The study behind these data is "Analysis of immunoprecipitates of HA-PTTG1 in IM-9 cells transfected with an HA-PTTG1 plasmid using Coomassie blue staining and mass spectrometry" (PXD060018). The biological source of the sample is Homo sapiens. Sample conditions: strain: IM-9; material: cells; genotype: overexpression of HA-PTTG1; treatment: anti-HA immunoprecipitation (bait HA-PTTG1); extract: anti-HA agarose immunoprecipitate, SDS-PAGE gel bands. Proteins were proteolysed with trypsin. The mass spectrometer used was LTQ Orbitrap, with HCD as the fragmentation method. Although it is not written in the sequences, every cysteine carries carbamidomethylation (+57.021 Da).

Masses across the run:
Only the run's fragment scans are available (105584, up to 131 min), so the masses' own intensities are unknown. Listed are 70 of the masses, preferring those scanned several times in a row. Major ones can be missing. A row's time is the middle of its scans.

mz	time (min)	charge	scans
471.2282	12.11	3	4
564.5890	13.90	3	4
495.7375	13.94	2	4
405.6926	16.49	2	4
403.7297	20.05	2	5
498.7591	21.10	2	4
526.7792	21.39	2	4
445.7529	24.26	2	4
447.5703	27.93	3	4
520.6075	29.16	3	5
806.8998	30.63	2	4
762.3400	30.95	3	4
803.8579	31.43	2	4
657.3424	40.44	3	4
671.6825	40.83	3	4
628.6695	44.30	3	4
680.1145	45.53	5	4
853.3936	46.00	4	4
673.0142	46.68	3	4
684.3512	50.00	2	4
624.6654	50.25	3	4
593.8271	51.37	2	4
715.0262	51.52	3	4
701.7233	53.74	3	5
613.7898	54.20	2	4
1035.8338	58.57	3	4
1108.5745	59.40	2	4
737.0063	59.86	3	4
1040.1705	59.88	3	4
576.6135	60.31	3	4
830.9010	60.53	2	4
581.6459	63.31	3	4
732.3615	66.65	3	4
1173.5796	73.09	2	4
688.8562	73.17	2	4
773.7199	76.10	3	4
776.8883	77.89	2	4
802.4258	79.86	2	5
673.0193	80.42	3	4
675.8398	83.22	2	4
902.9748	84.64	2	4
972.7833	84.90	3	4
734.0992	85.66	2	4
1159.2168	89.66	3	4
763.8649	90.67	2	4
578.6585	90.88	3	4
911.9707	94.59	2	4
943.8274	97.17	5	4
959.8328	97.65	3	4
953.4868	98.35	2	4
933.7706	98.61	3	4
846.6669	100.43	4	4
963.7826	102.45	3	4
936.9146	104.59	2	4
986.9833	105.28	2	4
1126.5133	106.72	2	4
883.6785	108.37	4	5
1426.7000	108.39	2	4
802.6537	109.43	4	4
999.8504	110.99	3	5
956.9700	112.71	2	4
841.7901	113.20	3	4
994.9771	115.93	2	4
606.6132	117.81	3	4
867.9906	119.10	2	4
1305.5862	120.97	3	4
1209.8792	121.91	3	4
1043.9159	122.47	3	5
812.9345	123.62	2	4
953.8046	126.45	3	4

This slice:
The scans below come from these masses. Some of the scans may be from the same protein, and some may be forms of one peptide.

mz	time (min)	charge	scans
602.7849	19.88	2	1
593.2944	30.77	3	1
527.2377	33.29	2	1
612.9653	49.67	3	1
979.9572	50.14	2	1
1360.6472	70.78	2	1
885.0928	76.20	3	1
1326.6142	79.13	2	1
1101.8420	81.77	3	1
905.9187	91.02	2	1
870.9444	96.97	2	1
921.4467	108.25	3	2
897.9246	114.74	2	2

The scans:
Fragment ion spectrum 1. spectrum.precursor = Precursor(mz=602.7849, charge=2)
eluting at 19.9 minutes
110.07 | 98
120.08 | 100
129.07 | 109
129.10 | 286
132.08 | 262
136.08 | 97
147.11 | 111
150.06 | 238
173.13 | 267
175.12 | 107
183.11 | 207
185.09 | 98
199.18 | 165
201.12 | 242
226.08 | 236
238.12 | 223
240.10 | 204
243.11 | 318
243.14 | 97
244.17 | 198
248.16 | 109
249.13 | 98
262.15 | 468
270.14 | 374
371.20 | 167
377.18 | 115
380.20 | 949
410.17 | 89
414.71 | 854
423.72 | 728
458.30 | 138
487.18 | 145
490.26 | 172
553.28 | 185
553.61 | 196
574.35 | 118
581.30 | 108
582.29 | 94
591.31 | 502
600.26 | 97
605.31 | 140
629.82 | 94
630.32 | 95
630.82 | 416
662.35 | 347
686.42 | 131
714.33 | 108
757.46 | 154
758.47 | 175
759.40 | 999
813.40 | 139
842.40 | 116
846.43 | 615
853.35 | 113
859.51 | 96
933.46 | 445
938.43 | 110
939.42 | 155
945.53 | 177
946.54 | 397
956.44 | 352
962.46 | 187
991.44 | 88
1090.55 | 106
Best hit: NQDEINKNVM 85% / something else 15%
Fragment ions: {"y1": 150.06, "b2-NH3": 226.08, "b2": 243.11, "y2": 249.13, "b4": 487.18, "b5": 600.26, "y5": 605.31, "b7": 842.40, "b8-H2O": 938.43, "b8-NH3": 939.42, "b8": 956.44, "y8": 962.46}

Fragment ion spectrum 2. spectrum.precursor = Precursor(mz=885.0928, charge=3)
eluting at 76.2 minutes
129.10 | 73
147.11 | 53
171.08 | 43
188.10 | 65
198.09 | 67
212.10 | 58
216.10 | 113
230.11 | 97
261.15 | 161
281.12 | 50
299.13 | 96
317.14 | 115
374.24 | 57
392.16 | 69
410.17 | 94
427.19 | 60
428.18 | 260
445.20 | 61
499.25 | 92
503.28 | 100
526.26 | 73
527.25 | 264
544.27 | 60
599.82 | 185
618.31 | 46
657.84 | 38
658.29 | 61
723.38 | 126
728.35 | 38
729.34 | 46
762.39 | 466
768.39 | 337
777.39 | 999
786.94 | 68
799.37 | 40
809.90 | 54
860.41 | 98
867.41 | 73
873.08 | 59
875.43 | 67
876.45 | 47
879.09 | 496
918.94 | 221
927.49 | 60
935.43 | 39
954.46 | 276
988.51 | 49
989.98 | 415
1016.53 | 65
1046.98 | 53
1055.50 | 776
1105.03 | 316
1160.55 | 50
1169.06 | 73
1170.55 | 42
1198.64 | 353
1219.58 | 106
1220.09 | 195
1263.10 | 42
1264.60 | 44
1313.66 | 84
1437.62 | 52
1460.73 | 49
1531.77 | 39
Best hit: QSTQVMAASMSAFDPLKNQDEINK 99%
Fragment ions: {"y1-H2O": 129.10, "y1": 147.11, "a2": 188.10, "b2-H2O": 198.09, "int. TQ-H2O": 212.10, "b2": 216.10, "int. TQ": 230.11, "y2": 261.15, "b3-H2O": 299.13, "b3": 317.14, "y3": 374.24, "b4-H2O": 427.19, "b4-NH3": 428.18, "b4": 445.20, "y4": 503.28, "b5-H2O": 526.26, "b5-NH3": 527.25, "b5": 544.27, "y10++": 599.82, "y5": 618.31, "b6-NH3": 658.29, "b8-H2O": 799.37, "y14++": 809.90, "y7": 860.41, "y15++": 875.43, "precursor-H2O+++": 879.09, "y16++": 918.94, "y8": 988.51, "y18++": 989.98, "y19-NH3++": 1046.98, "y19++": 1055.50, "y20++": 1105.03, "y21-NH3++": 1160.55, "y21++": 1169.06, "y10": 1198.64, "y22++": 1219.58, "y22++ iso1": 1220.09, "y23++": 1263.10, "y11": 1313.66, "b14-H2O": 1437.62, "y12": 1460.73, "y13": 1531.77}

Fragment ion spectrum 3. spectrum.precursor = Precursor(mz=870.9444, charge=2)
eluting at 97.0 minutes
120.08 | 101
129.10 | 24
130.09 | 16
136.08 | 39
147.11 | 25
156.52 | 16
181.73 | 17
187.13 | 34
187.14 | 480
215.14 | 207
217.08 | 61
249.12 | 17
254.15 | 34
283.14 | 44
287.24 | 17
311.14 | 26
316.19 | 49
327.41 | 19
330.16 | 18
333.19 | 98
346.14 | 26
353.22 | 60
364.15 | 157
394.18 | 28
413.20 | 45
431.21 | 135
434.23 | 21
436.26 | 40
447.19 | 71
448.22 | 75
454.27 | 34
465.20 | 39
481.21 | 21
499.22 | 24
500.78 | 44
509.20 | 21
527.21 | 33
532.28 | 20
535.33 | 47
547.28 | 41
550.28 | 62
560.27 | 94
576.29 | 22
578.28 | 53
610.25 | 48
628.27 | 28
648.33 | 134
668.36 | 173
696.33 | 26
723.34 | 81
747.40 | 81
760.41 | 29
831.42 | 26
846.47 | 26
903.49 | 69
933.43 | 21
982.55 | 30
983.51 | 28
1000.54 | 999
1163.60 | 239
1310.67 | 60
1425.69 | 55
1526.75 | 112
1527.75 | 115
Best hit: TITDFYPGVVTVDWK 99%
Fragment ions: {"imm F": 120.08, "y1-H2O": 129.10, "y1-NH3": 130.09, "imm Y": 136.08, "y1": 147.11, "a2": 187.14, "b2": 215.14, "int. TD": 217.08, "int. PGV": 254.15, "int. FY-CO": 283.14, "int. FY": 311.14, "b3": 316.19, "int. ITD": 330.16, "y2": 333.19, "int. TDF-H2O": 346.14, "int. PGVV": 353.22, "int. TDF": 364.15, "b4-H2O": 413.20, "b4": 431.21, "y3": 448.22, "int. PGVVT": 454.27, "y9++": 500.78, "int. TDFY": 527.21, "y4": 547.28, "a5": 550.28, "b5-H2O": 560.27, "b5": 578.28, "y5": 648.33, "b6-H2O": 723.34, "y6": 747.40, "y7": 846.47, "y8": 903.49, "y9-H2O": 982.55, "y9-NH3": 983.51, "y9": 1000.54, "y10": 1163.60, "y11": 1310.67, "y12": 1425.69, "y13": 1526.75, "y13 iso1": 1527.75}

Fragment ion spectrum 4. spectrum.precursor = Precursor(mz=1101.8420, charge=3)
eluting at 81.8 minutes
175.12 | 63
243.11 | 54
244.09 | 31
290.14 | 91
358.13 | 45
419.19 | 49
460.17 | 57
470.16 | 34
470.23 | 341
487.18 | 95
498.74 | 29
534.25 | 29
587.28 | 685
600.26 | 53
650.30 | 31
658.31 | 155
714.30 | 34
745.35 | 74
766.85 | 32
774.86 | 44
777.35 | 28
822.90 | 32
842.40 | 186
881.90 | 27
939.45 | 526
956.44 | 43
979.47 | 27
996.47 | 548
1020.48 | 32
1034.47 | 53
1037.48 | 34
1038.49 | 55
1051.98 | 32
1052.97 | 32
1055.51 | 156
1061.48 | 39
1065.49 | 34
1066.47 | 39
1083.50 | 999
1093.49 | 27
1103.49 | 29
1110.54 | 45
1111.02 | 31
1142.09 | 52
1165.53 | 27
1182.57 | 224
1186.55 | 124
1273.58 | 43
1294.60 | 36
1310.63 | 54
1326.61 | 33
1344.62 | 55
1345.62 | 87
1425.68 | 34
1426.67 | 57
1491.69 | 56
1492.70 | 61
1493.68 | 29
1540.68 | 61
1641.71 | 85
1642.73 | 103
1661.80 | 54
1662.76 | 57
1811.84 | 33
Best hit: NQDEINKNVMSAFGLTDDQVSGPPSAPAEDR at M+1 85% / something else 15%
Fragment ions: {"y1": 175.12, "b2": 243.11, "int. QD": 244.09, "y2": 290.14, "b3": 358.13, "y3": 419.19, "int. TDDQ": 460.17, "b4-NH3": 470.16, "y9++": 470.23, "b4": 487.18, "y10++": 498.74, "y5": 587.28, "b5": 600.26, "y6": 658.31, "b6": 714.30, "y7": 745.35, "b14++": 774.86, "b7": 842.40, "y9": 939.45, "b8": 956.44, "y10": 996.47, "b9-NH3": 1038.49, "b19-H2O++": 1051.98, "b9": 1055.51, "y11-H2O": 1065.49, "y11-NH3": 1066.47, "y11": 1083.50, "y12-NH3": 1165.53, "y12": 1182.57, "b10": 1186.55, "b11": 1273.58, "y13": 1310.63, "b12-H2O": 1326.61, "b12": 1344.62, "b12 iso1": 1345.62, "b13": 1491.69, "b13 iso1": 1492.70, "y15": 1540.68, "y16": 1641.71, "y16 iso1": 1642.73, "b15": 1661.80, "y18": 1811.84}

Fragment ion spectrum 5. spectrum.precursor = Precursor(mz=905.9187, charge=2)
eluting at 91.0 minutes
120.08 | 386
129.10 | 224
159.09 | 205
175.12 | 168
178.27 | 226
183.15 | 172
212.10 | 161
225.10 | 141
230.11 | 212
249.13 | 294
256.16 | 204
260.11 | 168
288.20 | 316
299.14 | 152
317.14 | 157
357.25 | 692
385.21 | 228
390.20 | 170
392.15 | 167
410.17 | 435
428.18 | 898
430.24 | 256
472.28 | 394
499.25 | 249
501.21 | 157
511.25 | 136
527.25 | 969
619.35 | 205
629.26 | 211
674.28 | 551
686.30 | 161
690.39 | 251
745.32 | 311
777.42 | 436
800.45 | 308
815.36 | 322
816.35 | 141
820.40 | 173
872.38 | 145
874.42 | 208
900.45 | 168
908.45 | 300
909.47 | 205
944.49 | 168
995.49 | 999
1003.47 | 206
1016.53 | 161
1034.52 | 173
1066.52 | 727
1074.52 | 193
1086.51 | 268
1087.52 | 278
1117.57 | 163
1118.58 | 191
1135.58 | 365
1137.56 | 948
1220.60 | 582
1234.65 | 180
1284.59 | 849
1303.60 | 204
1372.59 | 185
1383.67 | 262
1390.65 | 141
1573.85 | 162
Best hit: [Gln->pyro-Glu]-QSTQVM[Oxidation]AASMSAFDPLK 99%
Fragment ions: {"imm F": 120.08, "y1-H2O": 129.10, "int. TQ-H2O": 212.10, "int. TQ": 230.11, "int. STQ-H2O": 299.14, "int. STQ": 317.14, "y3": 357.25, "b4-H2O": 410.17, "b4": 428.18, "y4": 472.28, "b5": 527.25, "y5": 619.35, "b6": 674.28, "y6": 690.39, "b7": 745.32, "y7": 777.42, "b8": 816.35, "y8": 908.45, "y9": 995.49, "y10": 1066.52, "y11": 1137.56, "y12-CH4SO": 1220.60, "y12": 1284.59, "y13": 1383.67}

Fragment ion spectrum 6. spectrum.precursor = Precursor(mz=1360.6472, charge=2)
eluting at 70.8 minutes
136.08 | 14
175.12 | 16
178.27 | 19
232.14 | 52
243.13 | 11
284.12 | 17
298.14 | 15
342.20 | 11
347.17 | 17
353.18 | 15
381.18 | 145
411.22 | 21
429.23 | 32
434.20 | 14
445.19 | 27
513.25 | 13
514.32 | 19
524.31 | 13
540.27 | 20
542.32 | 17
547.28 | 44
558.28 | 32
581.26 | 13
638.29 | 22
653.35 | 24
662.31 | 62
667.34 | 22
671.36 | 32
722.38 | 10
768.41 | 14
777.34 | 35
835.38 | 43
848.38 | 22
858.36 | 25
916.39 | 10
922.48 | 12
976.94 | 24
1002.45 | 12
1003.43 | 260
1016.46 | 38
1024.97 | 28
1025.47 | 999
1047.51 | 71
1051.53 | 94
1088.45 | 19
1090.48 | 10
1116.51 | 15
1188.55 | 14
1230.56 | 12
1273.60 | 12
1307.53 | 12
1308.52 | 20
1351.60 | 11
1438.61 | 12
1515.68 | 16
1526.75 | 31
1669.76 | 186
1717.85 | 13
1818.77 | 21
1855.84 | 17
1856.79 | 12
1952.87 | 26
Best hit: LLDSLEPPGEPGPSTNIPEN[Deamidated]DTVDGR 99%
Fragment ions: {"y1": 175.12, "y2": 232.14, "int. LE": 243.13, "int. PGE": 284.12, "b3": 342.20, "y3": 347.17, "int. EPPG": 381.18, "b4-H2O": 411.22, "b4": 429.23, "int. DSLE": 445.19, "a5": 514.32, "b5-H2O": 524.31, "b5": 542.32, "y5": 547.28, "b6-H2O": 653.35, "y6": 662.31, "b6": 671.36, "b7": 768.41, "y7": 777.34, "y16++": 835.38, "b9": 922.48, "y19++": 976.94, "y9": 1003.43, "y20-H2O++": 1016.46, "y20++": 1025.47, "b10": 1051.53, "y10": 1116.51, "y11": 1230.56, "y14": 1515.68, "y16": 1669.76, "b17": 1717.85, "y18": 1855.84, "y19": 1952.87}

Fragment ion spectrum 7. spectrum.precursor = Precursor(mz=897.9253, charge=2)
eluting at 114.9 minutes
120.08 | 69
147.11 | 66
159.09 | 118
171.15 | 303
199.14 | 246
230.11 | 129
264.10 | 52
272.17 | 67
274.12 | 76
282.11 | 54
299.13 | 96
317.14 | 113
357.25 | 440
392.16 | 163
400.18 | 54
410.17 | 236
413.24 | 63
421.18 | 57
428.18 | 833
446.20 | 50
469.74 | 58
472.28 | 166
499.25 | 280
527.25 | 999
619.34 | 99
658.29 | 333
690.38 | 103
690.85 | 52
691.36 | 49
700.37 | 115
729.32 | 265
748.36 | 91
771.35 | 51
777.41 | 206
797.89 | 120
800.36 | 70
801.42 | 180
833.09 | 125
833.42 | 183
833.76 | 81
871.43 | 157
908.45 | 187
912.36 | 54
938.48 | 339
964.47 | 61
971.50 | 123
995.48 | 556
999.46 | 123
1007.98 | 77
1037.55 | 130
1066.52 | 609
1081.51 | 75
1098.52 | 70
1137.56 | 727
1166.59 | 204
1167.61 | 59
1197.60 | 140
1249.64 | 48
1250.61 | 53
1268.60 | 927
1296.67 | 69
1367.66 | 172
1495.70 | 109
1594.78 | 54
Against scan 5, the neutral mass is about 15.99 Da lighter. Recurring here: that scan's y4, y5, y6, y7, y8, y9, y10 and y11. Shifted by that mass: scan 5's b6 to 658.29, b7 to 729.32, b8 to 800.36, y12 to 1268.60, y13 to 1367.66.
Best hit: [Gln->pyro-Glu]-QSTQVMAASMSAFDPLK 99%
Fragment ions: {"imm F": 120.08, "y1": 147.11, "int. TQ": 230.11, "b3-H2O": 282.11, "int. STQ-H2O": 299.13, "int. STQ": 317.14, "y3": 357.25, "a4": 400.18, "b4-H2O": 410.17, "b4": 428.18, "y4": 472.28, "a5": 499.25, "b5": 527.25, "y5": 619.34, "b6": 658.29, "y6": 690.38, "b7": 729.32, "y14++": 748.36, "y7": 777.41, "b8": 800.36, "y8": 908.45, "y9": 995.48, "y10": 1066.52, "y11": 1137.56, "y12": 1268.60, "y13": 1367.66}

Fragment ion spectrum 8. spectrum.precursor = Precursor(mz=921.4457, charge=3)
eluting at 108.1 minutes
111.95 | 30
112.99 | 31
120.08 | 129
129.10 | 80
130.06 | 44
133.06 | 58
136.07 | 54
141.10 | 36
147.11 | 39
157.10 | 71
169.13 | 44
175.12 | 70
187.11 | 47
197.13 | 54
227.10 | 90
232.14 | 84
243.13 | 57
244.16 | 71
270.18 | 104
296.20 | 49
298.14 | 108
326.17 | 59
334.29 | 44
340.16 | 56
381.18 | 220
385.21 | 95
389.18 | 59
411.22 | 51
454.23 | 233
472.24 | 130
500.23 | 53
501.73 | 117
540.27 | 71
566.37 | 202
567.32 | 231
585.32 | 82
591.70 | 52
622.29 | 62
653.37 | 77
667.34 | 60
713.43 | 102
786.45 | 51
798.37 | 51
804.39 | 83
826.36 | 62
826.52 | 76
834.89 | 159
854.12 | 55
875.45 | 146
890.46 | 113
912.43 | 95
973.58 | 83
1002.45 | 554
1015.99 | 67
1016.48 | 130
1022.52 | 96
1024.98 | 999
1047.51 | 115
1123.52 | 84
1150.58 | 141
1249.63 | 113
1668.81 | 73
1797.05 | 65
Best hit: [Carbamyl]-LLDSLEPPGEPGPSTNIPENDTVDGR 40% / something else 60%
Fragment ions: {"a1": 129.10, "b1": 157.10, "y1": 175.12, "int. EP": 227.10, "y2": 232.14, "int. LE": 243.13, "b2": 270.18, "int. EPPG": 381.18, "b3": 385.21, "b4-H2O": 454.23, "b4": 472.24, "y9++": 501.73, "b5-H2O": 567.32, "b5": 585.32, "y16++": 834.89, "b8-H2O": 890.46, "y9": 1002.45, "y20-H2O++": 1015.99, "y20-NH3++": 1016.48, "y20++": 1024.98}

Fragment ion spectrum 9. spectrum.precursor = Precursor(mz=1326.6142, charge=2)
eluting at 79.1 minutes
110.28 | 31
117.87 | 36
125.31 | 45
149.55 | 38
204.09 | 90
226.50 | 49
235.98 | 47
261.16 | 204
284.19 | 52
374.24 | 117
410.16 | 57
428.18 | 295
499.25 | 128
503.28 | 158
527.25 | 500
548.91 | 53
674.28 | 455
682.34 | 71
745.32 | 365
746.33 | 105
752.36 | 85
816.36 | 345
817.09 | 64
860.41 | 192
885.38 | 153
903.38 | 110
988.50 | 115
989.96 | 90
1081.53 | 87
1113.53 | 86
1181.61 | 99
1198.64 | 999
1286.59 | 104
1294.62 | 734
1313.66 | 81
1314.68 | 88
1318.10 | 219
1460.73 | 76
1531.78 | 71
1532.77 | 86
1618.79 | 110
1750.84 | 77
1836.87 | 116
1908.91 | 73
Relative to scan 5, the neutral mass is about 841.39 Da heavier. The peaks in common include that scan's b4, b5, b6, b7 and b8. Shifted by that mass: that scan's y3 to 1198.64 (y10 here), y4 to 1313.66 (y11 here), y5 to 1460.73 (y12 here), y6 to 1531.78 (y13 here), y7 to 1618.79 (y14 here).
Best hit: [Gln->pyro-Glu]-QSTQVM[Oxidation]AASMSAFDPLKNQDEINK 99%
Fragment ions: {"y2": 261.16, "y3": 374.24, "b4-H2O": 410.16, "b4": 428.18, "a5": 499.25, "y4": 503.28, "b5": 527.25, "b6": 674.28, "b7": 745.32, "b8-CH4SO": 752.36, "b8": 816.36, "y7": 860.41, "b9-H2O": 885.38, "b9": 903.38, "y8": 988.50, "y10-NH3": 1181.61, "y10": 1198.64, "precursor-CH4SO++": 1294.62, "y11": 1313.66, "precursor-NH3++": 1318.10, "y12": 1460.73, "y13": 1531.78, "y14": 1618.79, "y16": 1836.87}

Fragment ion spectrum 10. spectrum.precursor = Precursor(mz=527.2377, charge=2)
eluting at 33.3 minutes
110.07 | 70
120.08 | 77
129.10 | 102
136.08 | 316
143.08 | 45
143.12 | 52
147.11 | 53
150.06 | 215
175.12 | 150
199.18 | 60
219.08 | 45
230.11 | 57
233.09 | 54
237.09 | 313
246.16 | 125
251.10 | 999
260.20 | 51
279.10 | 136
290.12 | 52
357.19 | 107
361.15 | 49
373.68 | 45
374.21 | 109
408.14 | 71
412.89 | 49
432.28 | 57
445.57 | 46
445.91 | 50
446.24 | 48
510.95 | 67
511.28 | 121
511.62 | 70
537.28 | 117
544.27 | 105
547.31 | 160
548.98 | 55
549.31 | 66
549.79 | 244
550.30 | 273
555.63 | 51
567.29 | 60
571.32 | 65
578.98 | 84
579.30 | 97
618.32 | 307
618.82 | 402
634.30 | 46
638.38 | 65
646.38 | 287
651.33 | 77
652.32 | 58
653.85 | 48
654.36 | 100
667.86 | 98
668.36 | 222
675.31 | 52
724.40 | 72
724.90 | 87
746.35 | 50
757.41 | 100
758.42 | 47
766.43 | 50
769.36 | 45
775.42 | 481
Best hit: QSTQVMAASM 85% / something else 15%
Fragment ions: {"y1": 150.06, "y2-H2O": 219.08, "y2": 237.09, "y3-H2O": 290.12, "y4-H2O": 361.15, "b5": 544.27, "b6": 675.31, "b7": 746.35}

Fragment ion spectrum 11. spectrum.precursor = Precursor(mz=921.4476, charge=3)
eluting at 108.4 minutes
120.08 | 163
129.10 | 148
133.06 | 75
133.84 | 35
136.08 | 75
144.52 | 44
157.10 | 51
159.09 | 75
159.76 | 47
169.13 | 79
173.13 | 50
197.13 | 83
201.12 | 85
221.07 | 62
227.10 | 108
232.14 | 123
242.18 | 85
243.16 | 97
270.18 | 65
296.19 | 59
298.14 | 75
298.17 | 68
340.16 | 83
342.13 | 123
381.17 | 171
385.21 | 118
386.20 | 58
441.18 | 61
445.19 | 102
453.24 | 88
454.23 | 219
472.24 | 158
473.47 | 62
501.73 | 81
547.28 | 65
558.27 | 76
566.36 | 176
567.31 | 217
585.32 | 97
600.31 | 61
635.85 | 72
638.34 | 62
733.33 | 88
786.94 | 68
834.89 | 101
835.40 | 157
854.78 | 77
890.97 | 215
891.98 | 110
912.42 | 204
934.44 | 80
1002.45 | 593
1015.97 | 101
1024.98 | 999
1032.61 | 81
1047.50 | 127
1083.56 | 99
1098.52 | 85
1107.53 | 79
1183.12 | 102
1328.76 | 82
Best hit: [Carbamyl]-LLDSLEPPGEPGPSTNIPENDTVDGR 40% / something else 60%
Fragment ions: {"a1": 129.10, "b1": 157.10, "int. SL-CO": 173.13, "int. SL": 201.12, "int. EP": 227.10, "y2": 232.14, "b2": 270.18, "int. EPPG": 381.17, "b3": 385.21, "int. DSLE": 445.19, "b4-H2O": 454.23, "b4": 472.24, "y9++": 501.73, "y5": 547.28, "y10++": 558.27, "b5-H2O": 567.31, "b5": 585.32, "y16++": 834.89, "y9": 1002.45, "y20-H2O++": 1015.97, "y20++": 1024.98, "y10-NH3": 1098.52}

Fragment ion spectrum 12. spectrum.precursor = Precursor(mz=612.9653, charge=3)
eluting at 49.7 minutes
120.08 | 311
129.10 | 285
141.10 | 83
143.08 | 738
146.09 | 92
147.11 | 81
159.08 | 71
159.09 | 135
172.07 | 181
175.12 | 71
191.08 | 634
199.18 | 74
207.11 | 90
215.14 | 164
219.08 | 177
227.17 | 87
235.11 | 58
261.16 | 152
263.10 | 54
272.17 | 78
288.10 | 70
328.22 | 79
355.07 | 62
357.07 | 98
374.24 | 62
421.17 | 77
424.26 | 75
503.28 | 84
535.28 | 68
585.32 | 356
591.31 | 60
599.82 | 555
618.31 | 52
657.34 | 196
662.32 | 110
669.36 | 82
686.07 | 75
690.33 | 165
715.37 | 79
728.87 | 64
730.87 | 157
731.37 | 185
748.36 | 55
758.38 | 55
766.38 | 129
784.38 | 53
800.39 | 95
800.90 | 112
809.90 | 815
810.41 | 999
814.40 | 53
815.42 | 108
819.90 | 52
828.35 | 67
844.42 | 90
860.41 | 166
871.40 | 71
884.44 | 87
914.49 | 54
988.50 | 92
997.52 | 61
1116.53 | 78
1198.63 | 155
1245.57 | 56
Compared with scan 2, the neutral mass is about 816.38 Da lighter. The peaks in common include that scan's y3, y4, y5, y7, y8, y10, y10++ and y14++.
Best hit: SMSAFDPLKNQDEINK 99%
Fragment ions: {"imm F": 120.08, "y1-H2O": 129.10, "y1": 147.11, "int. SA": 159.08, "a2": 191.08, "b2": 219.08, "int. FD-CO": 235.11, "y2": 261.16, "int. FD": 263.10, "b3-H2O": 288.10, "y3": 374.24, "int. SAFD": 421.17, "y4": 503.28, "y10-NH3++": 591.31, "y10++": 599.82, "y5": 618.31, "y11++": 657.34, "y12++": 730.87, "y12++ iso1": 731.37, "y13++": 766.38, "y14-H2O++": 800.90, "y14++": 809.90, "y14++ iso1": 810.41, "y7": 860.41, "y8": 988.50, "y10": 1198.63}

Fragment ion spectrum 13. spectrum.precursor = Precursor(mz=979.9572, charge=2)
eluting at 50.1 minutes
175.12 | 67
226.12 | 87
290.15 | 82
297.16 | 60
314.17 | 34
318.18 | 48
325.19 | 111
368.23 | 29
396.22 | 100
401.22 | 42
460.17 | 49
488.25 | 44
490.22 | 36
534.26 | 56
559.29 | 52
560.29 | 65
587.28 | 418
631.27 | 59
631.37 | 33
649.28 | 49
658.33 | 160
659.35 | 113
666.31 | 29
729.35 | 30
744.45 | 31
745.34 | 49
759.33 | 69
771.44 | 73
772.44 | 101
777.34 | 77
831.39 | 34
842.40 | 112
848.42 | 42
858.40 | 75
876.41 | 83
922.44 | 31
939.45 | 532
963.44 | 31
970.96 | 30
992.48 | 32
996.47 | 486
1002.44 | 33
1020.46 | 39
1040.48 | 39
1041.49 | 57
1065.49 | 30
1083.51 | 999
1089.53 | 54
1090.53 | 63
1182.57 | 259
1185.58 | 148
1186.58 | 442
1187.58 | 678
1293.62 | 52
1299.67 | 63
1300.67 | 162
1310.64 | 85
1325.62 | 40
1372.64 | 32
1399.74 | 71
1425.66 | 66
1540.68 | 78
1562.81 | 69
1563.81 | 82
Best hit: FGLTDDQVSGPPSAPAEDR 99%
Fragment ions: {"y1": 175.12, "y2": 290.15, "b3": 318.18, "b4-H2O": 401.22, "int. TDDQ": 460.17, "y4": 490.22, "b5": 534.26, "y5": 587.28, "b6-H2O": 631.27, "b6": 649.28, "b7-H2O": 759.33, "b7": 777.34, "y8": 842.40, "a8": 848.42, "b8-H2O": 858.40, "b8": 876.41, "y9": 939.45, "b9": 963.44, "precursor-H2O++": 970.96, "y10": 996.47, "b10": 1020.46, "y11-H2O": 1065.49, "y11": 1083.51, "y12": 1182.57, "y13-NH3": 1293.62, "y13": 1310.64, "b14": 1372.64, "y14": 1425.66, "y15": 1540.68}

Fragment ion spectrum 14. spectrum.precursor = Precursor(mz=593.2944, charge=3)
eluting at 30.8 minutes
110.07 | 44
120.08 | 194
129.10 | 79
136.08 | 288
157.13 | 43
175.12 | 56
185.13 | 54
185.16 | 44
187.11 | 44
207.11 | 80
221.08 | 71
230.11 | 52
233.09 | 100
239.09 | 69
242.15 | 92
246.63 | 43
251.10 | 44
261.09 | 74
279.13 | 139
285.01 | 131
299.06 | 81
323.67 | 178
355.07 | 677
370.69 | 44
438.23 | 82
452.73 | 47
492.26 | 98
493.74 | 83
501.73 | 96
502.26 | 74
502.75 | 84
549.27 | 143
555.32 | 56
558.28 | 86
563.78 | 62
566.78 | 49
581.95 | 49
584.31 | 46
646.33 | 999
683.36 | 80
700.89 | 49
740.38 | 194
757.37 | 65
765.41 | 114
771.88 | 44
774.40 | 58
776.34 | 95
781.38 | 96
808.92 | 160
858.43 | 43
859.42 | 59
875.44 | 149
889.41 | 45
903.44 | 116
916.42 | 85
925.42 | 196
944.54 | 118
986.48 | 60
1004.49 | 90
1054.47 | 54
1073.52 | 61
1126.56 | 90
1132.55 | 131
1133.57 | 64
Best hit: RPPFGQGYTQPGPGYR 99%
Fragment ions: {"imm F": 120.08, "imm Y": 136.08, "y1": 175.12, "int. TQ": 230.11, "y4++": 246.63, "y6++": 323.67, "b7++": 370.69, "y8++": 438.23, "y4": 492.26, "b9-H2O++": 493.74, "b9++": 502.75, "y5": 549.27, "b10++": 566.78, "y6": 646.33, "b6": 683.36, "b7": 740.38, "y7-NH3": 757.37, "y7": 774.40, "y8-NH3": 858.43, "y8": 875.44, "b8": 903.44, "b9-H2O": 986.48, "b9": 1004.49, "b10": 1132.55}

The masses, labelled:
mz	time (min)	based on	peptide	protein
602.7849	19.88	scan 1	NQDEINKNVM	TFG
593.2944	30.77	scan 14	RPPFGQGYTQPGPGYR	TFG
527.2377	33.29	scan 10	QSTQVMAASM	TFG
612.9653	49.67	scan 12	SMSAFDPLKNQDEINK	TFG
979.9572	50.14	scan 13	FGLTDDQVSGPPSAPAEDR	TFG
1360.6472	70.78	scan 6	LLDSLEPPGEPGPSTNIPEN[Deamidated]DTVDGR	TFG
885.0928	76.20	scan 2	QSTQVMAASMSAFDPLKNQDEINK	TFG
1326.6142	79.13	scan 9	[Gln->pyro-Glu]-QSTQVM[Oxidation]AASMSAFDPLKNQDEINK	TFG
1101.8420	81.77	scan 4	NQDEINKNVMSAFGLTDDQVSGPPSAPAEDR at M+1	TFG
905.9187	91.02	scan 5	[Gln->pyro-Glu]-QSTQVM[Oxidation]AASMSAFDPLK	TFG
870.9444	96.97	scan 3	TITDFYPGVVTVDWK	-
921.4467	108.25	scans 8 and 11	[Carbamyl]-LLDSLEPPGEPGPSTNIPENDTVDGR (only a guess)	TFG, if the peptide is right
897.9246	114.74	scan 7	[Gln->pyro-Glu]-QSTQVMAASMSAFDPLK	TFG

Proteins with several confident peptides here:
- Scans 1, 2, 4, 5, 6, 7, 9, 10, 12, 13 and 14: 9 peptides of Protein TFG (TFG, Q92734). These scans cover residues 119-144, 156-203 and 385-400 of its 400 residues. Scans 8 and 11 may belong here too.